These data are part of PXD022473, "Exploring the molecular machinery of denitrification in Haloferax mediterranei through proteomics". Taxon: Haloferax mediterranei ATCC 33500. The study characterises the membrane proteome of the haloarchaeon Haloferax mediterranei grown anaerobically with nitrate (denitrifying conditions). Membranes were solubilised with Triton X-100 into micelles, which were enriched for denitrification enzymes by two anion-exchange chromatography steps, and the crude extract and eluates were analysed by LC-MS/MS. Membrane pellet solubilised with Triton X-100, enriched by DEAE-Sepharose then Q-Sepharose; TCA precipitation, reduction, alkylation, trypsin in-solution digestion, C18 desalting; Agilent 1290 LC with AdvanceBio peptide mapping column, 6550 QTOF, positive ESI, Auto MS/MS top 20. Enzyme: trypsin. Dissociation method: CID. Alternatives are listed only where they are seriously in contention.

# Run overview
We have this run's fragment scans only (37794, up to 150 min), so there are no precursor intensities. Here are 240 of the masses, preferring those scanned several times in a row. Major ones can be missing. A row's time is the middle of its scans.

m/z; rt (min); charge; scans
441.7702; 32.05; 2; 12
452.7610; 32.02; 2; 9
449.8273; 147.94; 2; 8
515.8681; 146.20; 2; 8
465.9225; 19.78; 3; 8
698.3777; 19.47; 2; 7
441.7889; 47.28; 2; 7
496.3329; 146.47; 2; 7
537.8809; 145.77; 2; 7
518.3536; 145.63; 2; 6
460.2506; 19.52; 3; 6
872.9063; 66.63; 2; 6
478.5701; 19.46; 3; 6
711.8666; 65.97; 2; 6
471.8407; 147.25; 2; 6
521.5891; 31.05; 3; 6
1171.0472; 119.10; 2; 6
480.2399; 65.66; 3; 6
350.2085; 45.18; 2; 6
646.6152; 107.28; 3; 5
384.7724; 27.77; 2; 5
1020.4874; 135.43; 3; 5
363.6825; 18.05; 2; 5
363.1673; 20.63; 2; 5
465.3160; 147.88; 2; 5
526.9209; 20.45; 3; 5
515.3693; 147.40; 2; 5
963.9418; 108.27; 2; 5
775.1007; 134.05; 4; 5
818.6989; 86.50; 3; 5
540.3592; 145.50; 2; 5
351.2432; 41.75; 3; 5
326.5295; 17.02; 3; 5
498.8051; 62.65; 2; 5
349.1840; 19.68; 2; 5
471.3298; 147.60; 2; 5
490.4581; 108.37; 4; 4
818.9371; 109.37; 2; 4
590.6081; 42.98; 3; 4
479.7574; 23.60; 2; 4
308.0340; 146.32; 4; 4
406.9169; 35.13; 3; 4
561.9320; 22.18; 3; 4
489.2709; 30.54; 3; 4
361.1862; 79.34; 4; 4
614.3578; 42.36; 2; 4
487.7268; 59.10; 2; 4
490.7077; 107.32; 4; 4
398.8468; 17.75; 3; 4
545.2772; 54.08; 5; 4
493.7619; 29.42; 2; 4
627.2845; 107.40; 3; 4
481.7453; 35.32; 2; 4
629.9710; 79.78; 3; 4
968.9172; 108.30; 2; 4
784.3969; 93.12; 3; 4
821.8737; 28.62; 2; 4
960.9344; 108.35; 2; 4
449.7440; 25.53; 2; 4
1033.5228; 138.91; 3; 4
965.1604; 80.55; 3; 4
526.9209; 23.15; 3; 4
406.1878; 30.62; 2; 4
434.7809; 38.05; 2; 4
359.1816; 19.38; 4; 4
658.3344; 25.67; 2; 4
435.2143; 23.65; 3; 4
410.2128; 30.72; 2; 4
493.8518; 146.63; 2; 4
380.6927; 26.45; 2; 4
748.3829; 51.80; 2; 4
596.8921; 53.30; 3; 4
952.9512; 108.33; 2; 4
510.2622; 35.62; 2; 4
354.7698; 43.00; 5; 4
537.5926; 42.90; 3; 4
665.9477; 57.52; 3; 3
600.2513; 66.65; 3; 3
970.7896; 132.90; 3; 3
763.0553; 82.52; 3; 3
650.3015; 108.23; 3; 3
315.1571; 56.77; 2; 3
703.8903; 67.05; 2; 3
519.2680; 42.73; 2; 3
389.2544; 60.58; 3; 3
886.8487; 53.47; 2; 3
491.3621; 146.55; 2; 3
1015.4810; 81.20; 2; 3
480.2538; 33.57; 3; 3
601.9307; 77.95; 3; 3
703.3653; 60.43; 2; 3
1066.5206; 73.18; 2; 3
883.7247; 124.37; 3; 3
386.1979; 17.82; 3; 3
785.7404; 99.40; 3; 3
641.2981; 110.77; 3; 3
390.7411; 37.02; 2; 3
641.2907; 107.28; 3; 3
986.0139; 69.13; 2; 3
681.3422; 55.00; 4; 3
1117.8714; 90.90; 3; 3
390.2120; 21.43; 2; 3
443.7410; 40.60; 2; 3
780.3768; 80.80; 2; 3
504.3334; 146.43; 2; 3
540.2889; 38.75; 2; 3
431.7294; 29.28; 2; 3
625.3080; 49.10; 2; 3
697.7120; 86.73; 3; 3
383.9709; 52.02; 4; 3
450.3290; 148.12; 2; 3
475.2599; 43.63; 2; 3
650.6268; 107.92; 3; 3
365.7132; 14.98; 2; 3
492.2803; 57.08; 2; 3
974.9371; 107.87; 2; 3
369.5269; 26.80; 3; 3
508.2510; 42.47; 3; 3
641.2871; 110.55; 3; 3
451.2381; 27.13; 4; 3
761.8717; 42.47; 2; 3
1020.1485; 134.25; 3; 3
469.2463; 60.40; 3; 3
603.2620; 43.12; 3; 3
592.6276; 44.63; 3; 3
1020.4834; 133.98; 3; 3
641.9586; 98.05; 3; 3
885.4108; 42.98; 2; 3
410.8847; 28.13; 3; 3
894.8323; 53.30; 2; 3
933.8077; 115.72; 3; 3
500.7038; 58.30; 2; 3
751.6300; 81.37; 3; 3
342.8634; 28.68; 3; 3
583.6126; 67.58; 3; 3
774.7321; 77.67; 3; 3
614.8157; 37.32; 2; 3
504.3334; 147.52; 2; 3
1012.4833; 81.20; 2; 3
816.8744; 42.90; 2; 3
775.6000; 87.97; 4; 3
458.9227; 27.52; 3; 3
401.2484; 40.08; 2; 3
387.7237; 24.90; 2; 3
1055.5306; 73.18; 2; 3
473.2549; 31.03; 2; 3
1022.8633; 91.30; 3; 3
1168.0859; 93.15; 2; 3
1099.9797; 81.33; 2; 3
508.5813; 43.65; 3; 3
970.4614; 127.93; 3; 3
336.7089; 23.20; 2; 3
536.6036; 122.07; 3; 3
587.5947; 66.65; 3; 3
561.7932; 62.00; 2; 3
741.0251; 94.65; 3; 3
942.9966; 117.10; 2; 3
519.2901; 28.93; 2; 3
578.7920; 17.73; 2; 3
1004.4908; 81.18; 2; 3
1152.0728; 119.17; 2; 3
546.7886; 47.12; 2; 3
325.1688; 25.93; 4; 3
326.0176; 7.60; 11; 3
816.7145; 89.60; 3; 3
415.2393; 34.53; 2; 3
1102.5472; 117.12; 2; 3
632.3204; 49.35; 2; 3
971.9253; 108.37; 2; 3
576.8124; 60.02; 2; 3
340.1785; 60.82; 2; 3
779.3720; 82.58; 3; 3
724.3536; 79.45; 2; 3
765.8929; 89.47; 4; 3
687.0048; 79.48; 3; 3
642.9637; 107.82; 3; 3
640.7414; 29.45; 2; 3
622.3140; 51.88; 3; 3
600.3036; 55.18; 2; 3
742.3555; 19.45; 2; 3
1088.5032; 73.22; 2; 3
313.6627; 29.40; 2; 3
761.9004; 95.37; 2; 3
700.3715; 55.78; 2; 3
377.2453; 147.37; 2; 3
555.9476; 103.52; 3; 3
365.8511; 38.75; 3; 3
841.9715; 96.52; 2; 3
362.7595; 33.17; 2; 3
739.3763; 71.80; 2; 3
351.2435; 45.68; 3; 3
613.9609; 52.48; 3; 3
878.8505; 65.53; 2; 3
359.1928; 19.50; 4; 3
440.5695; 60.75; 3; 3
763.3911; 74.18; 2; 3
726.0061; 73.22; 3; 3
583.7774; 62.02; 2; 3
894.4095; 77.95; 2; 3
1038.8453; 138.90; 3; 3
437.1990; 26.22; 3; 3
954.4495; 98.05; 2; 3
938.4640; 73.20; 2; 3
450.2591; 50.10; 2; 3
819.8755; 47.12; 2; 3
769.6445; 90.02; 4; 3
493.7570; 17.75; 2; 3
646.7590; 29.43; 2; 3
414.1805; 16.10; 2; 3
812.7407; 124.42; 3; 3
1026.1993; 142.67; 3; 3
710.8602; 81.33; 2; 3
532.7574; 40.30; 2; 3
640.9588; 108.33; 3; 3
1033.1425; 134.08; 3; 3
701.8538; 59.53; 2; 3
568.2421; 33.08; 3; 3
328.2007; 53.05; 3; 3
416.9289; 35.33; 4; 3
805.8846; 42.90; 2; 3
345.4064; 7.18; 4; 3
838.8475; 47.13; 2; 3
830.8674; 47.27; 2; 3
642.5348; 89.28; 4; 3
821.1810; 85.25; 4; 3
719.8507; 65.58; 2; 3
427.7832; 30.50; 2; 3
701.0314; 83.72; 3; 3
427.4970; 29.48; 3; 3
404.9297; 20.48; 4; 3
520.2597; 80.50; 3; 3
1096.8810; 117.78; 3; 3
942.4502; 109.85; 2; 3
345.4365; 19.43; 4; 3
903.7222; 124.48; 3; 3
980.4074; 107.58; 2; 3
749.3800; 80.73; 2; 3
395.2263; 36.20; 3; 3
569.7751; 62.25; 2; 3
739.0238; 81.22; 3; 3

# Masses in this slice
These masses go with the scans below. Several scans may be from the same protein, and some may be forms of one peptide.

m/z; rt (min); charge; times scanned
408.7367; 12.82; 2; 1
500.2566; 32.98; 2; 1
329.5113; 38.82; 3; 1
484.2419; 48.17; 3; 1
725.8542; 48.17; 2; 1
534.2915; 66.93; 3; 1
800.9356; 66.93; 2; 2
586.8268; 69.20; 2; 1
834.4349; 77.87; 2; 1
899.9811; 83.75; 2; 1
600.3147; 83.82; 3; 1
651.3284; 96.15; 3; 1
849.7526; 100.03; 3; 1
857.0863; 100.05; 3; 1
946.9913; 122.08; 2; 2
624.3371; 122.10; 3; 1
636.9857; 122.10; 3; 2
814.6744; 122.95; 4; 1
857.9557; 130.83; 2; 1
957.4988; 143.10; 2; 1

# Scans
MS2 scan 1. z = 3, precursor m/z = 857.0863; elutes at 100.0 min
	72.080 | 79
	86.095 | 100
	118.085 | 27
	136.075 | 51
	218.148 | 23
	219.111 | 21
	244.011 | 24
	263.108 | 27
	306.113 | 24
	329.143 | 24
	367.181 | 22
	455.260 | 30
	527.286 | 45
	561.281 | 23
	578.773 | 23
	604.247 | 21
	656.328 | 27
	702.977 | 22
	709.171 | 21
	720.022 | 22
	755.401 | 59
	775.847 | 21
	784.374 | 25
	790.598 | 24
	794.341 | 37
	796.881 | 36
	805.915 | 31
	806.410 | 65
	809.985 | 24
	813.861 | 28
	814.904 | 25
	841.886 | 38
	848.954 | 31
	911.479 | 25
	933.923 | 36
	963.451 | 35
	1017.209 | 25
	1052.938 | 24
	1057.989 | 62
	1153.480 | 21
Peptide call: AGLNVFTGEVEDAFDAGVVETAHAK, carrying a sodium ion in place of a proton (+21.982 Da) at an undetermined site
Match probability: 0.40
Annotated peaks: 218.148: y2; 527.286: y5; 656.328: y6; 755.401: y7; 911.479: y9; 933.923: y18 2+; 1057.989: y20 2+; 455.260: b5; 72.080: immonium V; 86.095: immonium L/I

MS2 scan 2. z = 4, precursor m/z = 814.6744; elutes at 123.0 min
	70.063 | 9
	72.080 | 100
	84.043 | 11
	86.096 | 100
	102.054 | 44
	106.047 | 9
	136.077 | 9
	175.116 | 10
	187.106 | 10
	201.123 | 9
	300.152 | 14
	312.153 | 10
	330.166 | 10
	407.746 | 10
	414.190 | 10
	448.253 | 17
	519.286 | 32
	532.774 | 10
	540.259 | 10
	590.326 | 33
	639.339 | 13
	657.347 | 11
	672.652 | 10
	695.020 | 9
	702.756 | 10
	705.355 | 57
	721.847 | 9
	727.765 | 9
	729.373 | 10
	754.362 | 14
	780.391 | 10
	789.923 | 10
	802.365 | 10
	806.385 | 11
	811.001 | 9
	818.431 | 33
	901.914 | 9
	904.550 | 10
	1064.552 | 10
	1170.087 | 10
Peptide call: ESLLDVIQTETGK[+43.0058]ARPDALEEVLDAATTAR
Match probability: 0.35
Annotated peaks: 175.116: y1; 448.253: y4; 519.286: y5; 590.326: y6; 705.355: y7; 818.431: y8; 1064.552: y20 2+; 330.166: b3; 657.347: b6; 729.373: b13 2+; 1170.087: b21 2+; 780.391: b21 3+; 312.153: b3-H2O; 540.259: b5-H2O; 639.339: b6-H2O; 102.054: a1; 201.123: internal SL; 70.063: immonium P; 72.080: immonium V; 86.096: immonium L/I

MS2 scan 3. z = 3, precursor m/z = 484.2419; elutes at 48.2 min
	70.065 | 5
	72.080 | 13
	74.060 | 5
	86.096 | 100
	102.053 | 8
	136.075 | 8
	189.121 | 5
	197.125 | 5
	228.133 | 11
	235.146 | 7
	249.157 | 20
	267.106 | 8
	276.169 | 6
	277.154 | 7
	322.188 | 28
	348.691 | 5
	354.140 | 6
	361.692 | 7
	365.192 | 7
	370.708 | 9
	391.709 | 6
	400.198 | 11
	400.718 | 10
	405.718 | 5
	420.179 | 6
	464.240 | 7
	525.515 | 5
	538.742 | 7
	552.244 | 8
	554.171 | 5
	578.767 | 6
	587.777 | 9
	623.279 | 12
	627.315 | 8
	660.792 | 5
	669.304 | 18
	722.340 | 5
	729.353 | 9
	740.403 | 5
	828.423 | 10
Peptide call: IYVHESVADDFR
Match probability: 0.99
Annotated peaks: 322.188: y2; 552.244: y4; 623.279: y5; 722.340: y6; 587.777: y10 2+; 669.304: y11 2+; 277.154: b2; 729.353: b6; 828.423: b7; 578.767: y10-H2O 2+; 660.792: y11-NH3 2+; 405.718: b7-H2O 2+; 249.157: a2; 354.140: internal HES; 400.198: internal YVH; 72.080: immonium V; 86.096: immonium L/I; 136.075: immonium Y

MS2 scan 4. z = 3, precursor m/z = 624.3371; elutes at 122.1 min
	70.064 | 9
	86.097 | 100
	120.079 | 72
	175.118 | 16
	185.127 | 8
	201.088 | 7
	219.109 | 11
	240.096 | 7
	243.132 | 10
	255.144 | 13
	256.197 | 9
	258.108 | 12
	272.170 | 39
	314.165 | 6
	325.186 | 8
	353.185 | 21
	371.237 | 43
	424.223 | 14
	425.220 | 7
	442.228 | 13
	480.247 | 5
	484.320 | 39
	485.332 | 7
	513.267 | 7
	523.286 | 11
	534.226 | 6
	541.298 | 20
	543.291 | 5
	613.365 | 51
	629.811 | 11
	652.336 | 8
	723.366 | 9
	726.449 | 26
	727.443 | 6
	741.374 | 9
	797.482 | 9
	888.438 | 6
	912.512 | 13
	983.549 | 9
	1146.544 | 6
Peptide call: EQLAVEAFADALELVPR
Match probability: 0.99
Annotated peaks: 175.118: y1; 272.170: y2; 371.237: y3; 484.320: y4; 613.365: y5; 726.449: y6; 797.482: y7; 912.512: y8; 983.549: y9; 258.108: b2; 442.228: b4; 541.298: b5; 741.374: b7; 888.438: b8; 255.144: y2-NH3; 240.096: b2-H2O; 523.286: b5-H2O; 723.366: b7-H2O; 185.127: internal LA; 201.088: internal EA; 243.132: internal LE; 70.064: immonium P; 86.097: immonium L/I; 120.079: immonium F

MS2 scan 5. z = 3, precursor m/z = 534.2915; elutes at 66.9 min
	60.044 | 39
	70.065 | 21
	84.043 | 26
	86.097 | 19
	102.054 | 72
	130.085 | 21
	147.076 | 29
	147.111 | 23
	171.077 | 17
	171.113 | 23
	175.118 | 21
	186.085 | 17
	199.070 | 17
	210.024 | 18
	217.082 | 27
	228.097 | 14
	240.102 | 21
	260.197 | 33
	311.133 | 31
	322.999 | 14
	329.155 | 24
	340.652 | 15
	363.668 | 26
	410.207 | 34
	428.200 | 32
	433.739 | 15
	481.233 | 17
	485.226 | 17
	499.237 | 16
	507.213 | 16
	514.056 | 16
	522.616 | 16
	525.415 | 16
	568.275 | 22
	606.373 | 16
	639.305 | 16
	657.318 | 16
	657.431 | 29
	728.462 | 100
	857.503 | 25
Peptide call: EQAVASASEAANLVLK
Match probability: 0.90
Annotated peaks: 147.111: y1; 260.197: y2; 657.431: y6; 728.462: y7; 857.503: y8; 657.318: b7; 130.085: y1-NH3; 240.102: b2-H2O; 311.133: b3-H2O; 410.207: b4-H2O; 481.233: b5-H2O; 568.275: b6-H2O; 639.305: b7-H2O; 102.054: a1; 171.113: internal AV; 186.085: internal AN; 199.070: internal SE-H2O; 217.082: internal SE; 60.044: immonium S; 84.043: immonium E-H2O; 86.097: immonium L/I

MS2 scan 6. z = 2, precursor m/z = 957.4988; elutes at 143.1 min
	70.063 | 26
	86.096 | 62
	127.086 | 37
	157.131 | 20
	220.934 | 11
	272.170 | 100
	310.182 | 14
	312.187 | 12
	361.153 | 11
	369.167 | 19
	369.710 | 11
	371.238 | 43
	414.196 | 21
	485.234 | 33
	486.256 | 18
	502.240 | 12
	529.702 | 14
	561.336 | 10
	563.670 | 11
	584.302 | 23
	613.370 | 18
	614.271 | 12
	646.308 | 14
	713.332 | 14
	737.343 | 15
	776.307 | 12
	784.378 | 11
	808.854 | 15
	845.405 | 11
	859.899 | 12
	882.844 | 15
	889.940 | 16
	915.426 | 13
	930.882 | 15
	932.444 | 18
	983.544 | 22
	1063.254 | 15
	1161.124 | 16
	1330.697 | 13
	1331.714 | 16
Relative to scan 4, the neutral mass is about 42.99 Da heavier. The peaks in common include scan 4's y2, y3, y5 and y9. Moved by the same mass: that scan's b5 to 584.302, b7 to 784.378.
Peptide call: [+43.0058]-EQLAVEAFADALELVPR
Match probability: 0.90
Annotated peaks: 272.170: y2; 371.238: y3; 613.370: y5; 983.544: y9; 1330.697: y12; 414.196: b3; 485.234: b4; 584.302: b5; 713.332: b6; 784.378: b7; 70.063: immonium P; 86.096: immonium L/I

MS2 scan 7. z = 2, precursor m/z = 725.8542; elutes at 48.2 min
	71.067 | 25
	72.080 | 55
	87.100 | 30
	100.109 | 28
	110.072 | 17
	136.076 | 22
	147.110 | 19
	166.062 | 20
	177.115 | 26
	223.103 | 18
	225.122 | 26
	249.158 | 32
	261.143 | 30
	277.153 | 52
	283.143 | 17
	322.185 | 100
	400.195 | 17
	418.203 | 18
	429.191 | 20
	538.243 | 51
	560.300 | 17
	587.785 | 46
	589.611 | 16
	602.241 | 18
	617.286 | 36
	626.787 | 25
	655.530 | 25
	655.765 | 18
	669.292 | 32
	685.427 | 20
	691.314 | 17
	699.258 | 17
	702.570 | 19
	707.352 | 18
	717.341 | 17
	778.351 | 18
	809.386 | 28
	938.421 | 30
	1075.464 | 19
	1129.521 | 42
The same neutral mass as scan 3, at another charge and at about the same time. The peaks in common include scan 3's b2, y2 and y10 2+.
Peptide call: IYVHESVADDFR
Match probability: 0.90
Annotated peaks: 322.185: y2; 809.386: y7; 938.421: y8; 1075.464: y9; 538.243: y9 2+; 587.785: y10 2+; 277.153: b2; 1129.521: b10; 249.158: a2; 717.341: parent-NH3 2+; 400.195: internal YVH; 72.080: immonium V; 110.072: immonium H; 136.076: immonium Y

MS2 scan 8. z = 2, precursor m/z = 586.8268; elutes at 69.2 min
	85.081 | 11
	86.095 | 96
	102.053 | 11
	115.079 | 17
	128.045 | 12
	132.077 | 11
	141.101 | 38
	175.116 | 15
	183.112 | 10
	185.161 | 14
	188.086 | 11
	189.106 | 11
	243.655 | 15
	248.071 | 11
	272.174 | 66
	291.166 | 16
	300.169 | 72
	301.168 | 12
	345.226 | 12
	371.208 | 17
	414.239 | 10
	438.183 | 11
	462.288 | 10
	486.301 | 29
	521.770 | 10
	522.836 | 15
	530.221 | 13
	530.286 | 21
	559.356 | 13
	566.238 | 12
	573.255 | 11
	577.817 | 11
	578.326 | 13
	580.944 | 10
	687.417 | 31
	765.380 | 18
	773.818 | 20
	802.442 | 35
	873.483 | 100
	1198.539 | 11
Peptide call: LWADGATLGLR
Match probability: 0.99
Annotated peaks: 175.116: y1; 345.226: y3; 559.356: y5; 687.417: y7; 802.442: y8; 873.483: y9; 530.286: y10 2+; 300.169: b2; 371.208: b3; 521.770: y10-NH3 2+; 272.174: a2; 577.817: parent-H2O 2+; 86.095: immonium L/I

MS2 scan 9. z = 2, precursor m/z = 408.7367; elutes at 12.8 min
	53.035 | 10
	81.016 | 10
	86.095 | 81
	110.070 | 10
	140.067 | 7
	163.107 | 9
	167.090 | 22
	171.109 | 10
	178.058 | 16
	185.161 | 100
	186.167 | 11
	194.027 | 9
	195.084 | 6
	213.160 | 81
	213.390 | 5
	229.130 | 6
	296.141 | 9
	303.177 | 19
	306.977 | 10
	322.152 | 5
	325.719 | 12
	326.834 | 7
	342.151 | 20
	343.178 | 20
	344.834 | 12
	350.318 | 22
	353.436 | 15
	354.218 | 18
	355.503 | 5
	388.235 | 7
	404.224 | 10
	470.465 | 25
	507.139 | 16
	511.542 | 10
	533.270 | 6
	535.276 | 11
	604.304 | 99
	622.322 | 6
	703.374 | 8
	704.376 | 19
Peptide call: IVAETAGR
Match probability: 0.99
Annotated peaks: 303.177: y3; 404.224: y4; 533.270: y5; 604.304: y6; 703.374: y7; 213.160: b2; 185.161: a2; 86.095: immonium L/I

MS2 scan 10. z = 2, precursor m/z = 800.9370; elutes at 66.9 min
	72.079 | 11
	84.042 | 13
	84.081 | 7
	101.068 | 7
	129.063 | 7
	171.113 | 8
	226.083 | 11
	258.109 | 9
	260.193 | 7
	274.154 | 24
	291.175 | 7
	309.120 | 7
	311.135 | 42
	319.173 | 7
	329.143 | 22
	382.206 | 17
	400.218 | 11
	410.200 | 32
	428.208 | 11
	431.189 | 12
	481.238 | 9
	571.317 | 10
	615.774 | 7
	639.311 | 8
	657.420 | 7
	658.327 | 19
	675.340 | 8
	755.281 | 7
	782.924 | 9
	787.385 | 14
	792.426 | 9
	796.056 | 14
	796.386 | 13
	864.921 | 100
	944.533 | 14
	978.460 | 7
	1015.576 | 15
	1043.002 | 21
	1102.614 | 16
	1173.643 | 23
Peptide call: EQAVASASEAANLVLK
Match probability: 0.99
Annotated peaks: 260.193: y2; 657.420: y6; 944.533: y9; 1015.576: y10; 1102.614: y11; 1173.643: y12; 258.109: b2; 329.143: b3; 428.208: b4; 311.135: b3-H2O; 410.200: b4-H2O; 481.238: b5-H2O; 639.311: b7-H2O; 400.218: a4; 792.426: parent-NH3 2+; 72.079: immonium V; 84.042: immonium E-H2O; 84.081: immonium K-NH3

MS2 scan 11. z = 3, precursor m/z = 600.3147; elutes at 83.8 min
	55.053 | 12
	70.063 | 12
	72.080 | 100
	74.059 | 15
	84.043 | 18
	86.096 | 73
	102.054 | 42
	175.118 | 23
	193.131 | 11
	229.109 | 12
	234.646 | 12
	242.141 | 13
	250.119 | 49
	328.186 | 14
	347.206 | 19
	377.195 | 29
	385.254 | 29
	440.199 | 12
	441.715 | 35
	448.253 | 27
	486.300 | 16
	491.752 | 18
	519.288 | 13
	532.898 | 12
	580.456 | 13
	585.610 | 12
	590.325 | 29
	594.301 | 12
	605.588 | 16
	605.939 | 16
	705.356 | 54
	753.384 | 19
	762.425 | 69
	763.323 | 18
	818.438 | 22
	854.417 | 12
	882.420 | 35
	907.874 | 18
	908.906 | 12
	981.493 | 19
Peptide call: ARPDALEEVLDAATTAR
Match probability: 0.99
Annotated peaks: 175.118: y1; 347.206: y3; 448.253: y4; 519.288: y5; 590.325: y6; 705.356: y7; 818.438: y8; 753.384: b7; 377.195: b7 2+; 882.420: b8; 441.715: b8 2+; 981.493: b9; 594.301: parent-H2O 3+; 328.186: internal VLD; 70.063: immonium P; 72.080: immonium V; 74.059: immonium T; 84.043: immonium E-H2O; 86.096: immonium L/I; 102.054: immonium E

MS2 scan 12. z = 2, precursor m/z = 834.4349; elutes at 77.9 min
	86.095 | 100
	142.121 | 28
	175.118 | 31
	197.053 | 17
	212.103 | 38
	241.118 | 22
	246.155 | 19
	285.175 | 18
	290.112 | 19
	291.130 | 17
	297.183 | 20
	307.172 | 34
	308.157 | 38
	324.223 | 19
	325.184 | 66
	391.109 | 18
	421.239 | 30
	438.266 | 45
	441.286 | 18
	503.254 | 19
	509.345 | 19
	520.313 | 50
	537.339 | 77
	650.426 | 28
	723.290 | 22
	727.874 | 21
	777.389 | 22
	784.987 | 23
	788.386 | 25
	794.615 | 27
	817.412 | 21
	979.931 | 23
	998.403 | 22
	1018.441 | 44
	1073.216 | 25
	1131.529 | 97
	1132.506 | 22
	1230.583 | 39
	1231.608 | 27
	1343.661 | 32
Peptide call: NPLLVLDDADVDAAAR
Match probability: 0.99
Annotated peaks: 175.118: y1; 246.155: y2; 503.254: y5; 788.386: y8; 1018.441: y10; 1131.529: y11; 1230.583: y12; 1343.661: y13; 212.103: b2; 325.184: b3; 438.266: b4; 537.339: b5; 650.426: b6; 307.172: b3-H2O; 308.157: b3-NH3; 421.239: b4-NH3; 520.313: b5-NH3; 509.345: a5; 86.095: immonium L/I

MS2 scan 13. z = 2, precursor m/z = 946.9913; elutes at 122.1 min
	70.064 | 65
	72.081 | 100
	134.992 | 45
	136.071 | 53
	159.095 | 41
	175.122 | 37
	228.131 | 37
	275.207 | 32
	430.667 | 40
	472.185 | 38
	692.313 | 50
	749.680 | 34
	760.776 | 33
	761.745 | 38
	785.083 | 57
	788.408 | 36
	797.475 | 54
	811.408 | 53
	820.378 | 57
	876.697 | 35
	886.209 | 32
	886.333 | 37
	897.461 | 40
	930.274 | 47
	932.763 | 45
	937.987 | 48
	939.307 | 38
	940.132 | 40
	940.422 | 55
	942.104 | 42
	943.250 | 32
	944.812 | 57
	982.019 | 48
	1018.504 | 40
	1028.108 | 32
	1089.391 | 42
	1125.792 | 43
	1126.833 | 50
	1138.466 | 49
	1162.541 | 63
Peptide call: VSEFERRNSPSQLTSR
Match probability: 0.35
Annotated peaks: 175.122: y1; 897.461: y15 2+; 1018.504: b8; 937.987: parent-H2O 2+; 70.064: immonium P; 72.081: immonium V

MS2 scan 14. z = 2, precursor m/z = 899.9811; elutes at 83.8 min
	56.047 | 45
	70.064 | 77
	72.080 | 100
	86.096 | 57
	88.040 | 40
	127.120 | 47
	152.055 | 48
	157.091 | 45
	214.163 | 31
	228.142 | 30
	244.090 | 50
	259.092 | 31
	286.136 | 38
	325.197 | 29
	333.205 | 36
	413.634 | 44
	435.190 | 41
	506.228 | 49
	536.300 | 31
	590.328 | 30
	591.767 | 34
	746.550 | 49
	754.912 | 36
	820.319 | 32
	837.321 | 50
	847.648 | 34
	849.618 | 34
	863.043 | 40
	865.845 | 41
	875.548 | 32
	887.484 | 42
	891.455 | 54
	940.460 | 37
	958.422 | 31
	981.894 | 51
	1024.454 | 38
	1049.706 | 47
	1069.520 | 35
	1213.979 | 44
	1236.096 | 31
Peptide call: ARPDALEEVLDAATTAR
Match probability: 0.60
Annotated peaks: 590.328: y6; 228.142: b2; 325.197: b3; 891.455: parent-NH3 2+; 70.064: immonium P; 72.080: immonium V; 86.096: immonium L/I; 88.040: immonium D

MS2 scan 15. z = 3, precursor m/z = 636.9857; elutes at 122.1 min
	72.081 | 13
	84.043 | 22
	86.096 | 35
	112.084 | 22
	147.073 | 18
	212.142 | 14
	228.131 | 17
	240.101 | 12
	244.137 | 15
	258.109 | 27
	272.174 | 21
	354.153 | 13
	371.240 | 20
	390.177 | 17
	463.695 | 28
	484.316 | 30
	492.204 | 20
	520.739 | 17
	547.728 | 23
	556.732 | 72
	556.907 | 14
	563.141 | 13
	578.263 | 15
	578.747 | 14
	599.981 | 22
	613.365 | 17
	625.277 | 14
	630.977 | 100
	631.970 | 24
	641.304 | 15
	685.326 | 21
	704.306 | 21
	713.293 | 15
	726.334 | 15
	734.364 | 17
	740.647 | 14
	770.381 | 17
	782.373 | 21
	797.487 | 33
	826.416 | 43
Peptide call: EQLAVEAFADALELVPR and a calcium ion in place of two protons (+37.947 Da), position not fixed by the fragments
Match probability: 0.40
Annotated peaks: 272.174: y2; 371.240: y3; 484.316: y4; 613.365: y5; 797.487: y7; 734.364: y13 2+; 826.416: y15 2+; 258.109: b2; 240.101: b2-H2O; 630.977: parent-H2O 3+; 72.081: immonium V; 86.096: immonium L/I

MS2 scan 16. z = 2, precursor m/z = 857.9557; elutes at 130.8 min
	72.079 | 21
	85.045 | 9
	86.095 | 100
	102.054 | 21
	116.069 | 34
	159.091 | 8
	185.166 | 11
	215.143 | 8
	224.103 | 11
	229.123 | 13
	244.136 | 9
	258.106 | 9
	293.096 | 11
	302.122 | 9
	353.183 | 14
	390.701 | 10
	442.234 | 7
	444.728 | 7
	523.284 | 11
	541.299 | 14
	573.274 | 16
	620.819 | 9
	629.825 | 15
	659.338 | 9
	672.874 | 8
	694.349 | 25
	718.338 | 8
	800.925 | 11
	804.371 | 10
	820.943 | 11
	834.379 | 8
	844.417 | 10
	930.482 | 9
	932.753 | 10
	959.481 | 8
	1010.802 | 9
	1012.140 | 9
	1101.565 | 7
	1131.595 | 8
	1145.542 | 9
Compared with scan 4, this peptide measures about 156.09 Da lighter. Shared peaks include scan 4's b2, b4 and b5. Shifted by that mass: that scan's y3 to 215.143 (y2 here).
Peptide call: EQLAVEAFADALELVP
Match probability: 0.90
Annotated peaks: 116.069: y1; 215.143: y2; 258.106: b2; 442.234: b4; 541.299: b5; 959.481: b9; 1145.542: b11; 353.183: b3-H2O; 523.284: b5-H2O; 102.054: a1; 72.079: immonium V; 86.095: immonium L/I

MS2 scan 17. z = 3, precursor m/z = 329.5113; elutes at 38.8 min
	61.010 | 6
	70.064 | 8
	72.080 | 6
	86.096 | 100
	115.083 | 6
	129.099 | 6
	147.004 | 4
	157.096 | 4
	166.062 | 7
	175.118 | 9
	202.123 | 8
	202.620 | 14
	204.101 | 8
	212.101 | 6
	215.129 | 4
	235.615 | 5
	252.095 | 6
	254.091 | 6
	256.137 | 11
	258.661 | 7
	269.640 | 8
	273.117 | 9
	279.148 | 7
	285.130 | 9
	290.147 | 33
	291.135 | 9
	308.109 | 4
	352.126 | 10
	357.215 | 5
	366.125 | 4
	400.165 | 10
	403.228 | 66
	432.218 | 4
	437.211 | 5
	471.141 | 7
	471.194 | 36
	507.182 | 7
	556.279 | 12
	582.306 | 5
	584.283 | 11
Peptide call: FHDALLDR
Match probability: 0.90
Annotated peaks: 175.118: y1; 290.147: y2; 403.228: y3; 258.661: y4 2+; 285.130: b2; 400.165: b3; 471.194: b4; 584.283: b5; 273.117: y2-NH3; 437.211: internal HDAL; 86.096: immonium L/I

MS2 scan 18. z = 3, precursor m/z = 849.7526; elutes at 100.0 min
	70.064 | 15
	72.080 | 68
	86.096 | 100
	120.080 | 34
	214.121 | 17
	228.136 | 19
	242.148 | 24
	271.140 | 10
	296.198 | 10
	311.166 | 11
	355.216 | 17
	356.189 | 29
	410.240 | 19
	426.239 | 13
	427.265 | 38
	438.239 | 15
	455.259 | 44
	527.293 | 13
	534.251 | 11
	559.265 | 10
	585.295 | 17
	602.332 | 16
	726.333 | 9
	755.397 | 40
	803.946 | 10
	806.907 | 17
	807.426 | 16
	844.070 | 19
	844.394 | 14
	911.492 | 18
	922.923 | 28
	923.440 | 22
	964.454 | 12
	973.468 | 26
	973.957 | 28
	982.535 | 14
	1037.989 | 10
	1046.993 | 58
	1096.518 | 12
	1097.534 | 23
Peptide call: AGLNVFTGEVEDAFDAGVVETAHAK
Match probability: 0.90
Annotated peaks: 426.239: y4; 527.293: y5; 755.397: y7; 911.492: y9; 982.535: y10; 1097.534: y11; 922.923: y18 2+; 973.468: y19 2+; 1046.993: y20 2+; 1096.518: y21 2+; 242.148: b3; 356.189: b4; 455.259: b5; 602.332: b6; 964.454: y19-H2O 2+; 1037.989: y20-H2O 2+; 438.239: b5-NH3; 585.295: b6-NH3; 427.265: a5; 844.070: parent-NH3 3+; 72.080: immonium V; 86.096: immonium L/I; 120.080: immonium F

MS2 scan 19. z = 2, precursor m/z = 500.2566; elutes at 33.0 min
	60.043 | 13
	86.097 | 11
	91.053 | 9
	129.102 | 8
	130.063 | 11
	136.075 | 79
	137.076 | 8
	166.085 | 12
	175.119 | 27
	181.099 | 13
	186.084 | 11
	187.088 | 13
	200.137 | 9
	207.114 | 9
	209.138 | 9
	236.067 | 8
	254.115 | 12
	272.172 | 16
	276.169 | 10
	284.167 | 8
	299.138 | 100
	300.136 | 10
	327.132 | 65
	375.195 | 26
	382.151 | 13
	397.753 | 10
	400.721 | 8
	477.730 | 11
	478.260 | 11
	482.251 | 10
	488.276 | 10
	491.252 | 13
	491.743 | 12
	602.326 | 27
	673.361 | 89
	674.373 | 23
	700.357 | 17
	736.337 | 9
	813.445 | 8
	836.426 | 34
Peptide call: YYANLAER
Match probability: 0.90
Annotated peaks: 175.119: y1; 375.195: y3; 488.276: y4; 602.326: y5; 673.361: y6; 836.426: y7; 327.132: b2; 299.138: a2; 491.252: parent-H2O 2+; 491.743: parent-NH3 2+; 86.097: immonium L/I; 136.075: immonium Y; 137.076: immonium Y isotope

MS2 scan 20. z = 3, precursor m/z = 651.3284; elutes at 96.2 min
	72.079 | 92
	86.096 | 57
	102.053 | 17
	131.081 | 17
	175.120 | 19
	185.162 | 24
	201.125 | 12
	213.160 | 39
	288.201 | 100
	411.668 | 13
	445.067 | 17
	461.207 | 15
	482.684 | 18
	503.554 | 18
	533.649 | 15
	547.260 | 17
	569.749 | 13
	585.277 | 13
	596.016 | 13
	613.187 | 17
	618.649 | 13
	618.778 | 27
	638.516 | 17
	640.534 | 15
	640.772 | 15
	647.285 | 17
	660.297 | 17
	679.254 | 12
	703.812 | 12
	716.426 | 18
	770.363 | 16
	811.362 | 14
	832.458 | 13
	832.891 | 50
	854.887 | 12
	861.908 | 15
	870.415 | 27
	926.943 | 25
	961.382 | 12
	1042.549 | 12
Peptide call: VLAENAGLDSIDTLVDLR with a calcium ion in place of two protons (+37.947 Da) (unlocalised)
Match probability: 0.40
Annotated peaks: 175.120: y1; 288.201: y2; 716.426: y6; 770.363: y14 2+; 870.415: y16 2+; 926.943: y17 2+; 213.160: b2; 861.908: y16-NH3 2+; 185.162: a2; 72.079: immonium V; 86.096: immonium L/I; 102.053: immonium E

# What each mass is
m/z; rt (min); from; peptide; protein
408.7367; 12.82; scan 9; IVAETAGR; gabD2
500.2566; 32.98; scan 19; YYANLAER; gabD2
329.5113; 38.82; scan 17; FHDALLDR; gabD2
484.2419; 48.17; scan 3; IYVHESVADDFR; gabD2
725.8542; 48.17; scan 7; IYVHESVADDFR; gabD2
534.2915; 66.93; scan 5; EQAVASASEAANLVLK; thsB
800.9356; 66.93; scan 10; EQAVASASEAANLVLK; thsB
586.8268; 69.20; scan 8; LWADGATLGLR; gabD2
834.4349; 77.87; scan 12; NPLLVLDDADVDAAAR; gabD2
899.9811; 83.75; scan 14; ARPDALEEVLDAATTAR (uncertain); gabD2, if the peptide is right
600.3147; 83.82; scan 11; ARPDALEEVLDAATTAR; gabD2
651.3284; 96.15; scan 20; VLAENAGLDSIDTLVDLR plus a calcium ion in place of two protons (+37.947 Da), site not determined (only a guess); thsB, if the peptide is right
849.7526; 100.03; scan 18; AGLNVFTGEVEDAFDAGVVETAHAK; thsB
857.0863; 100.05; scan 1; AGLNVFTGEVEDAFDAGVVETAHAK, carrying a sodium ion in place of a proton (+21.982 Da) at an undetermined site (only a guess); thsB, if the peptide is right
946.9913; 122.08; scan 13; VSEFERRNSPSQLTSR (only a guess); -
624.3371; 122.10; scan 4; EQLAVEAFADALELVPR; thsB
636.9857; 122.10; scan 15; EQLAVEAFADALELVPR, carrying a calcium ion in place of two protons (+37.947 Da) at an undetermined site (only a guess); thsB, if the peptide is right
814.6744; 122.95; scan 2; ESLLDVIQTETGK[+43.0058]ARPDALEEVLDAATTAR (only a guess); gabD2, if the peptide is right
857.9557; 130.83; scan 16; EQLAVEAFADALELVP; thsB
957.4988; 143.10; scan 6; [+43.0058]-EQLAVEAFADALELVPR; thsB

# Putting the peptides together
- Scans 3, 7, 8, 9, 11, 12, 17 and 19: 7 peptides of Aldehyde dehydrogenase (gabD2, I3R7V3). These scans cover residues 81-88, 103-127, 242-249, 262-277, 297-308 and 501-511 of its 521 residues. Scans 2 and 14 may belong here too.
- Scans 4, 5, 6, 10, 16 and 18: 4 peptides of Thermosome, beta subunit (thsB, I3R1P8). These scans cover residues 434-450 and 478-518 of its 554 residues. Scans 1, 15 and 20 may belong here too.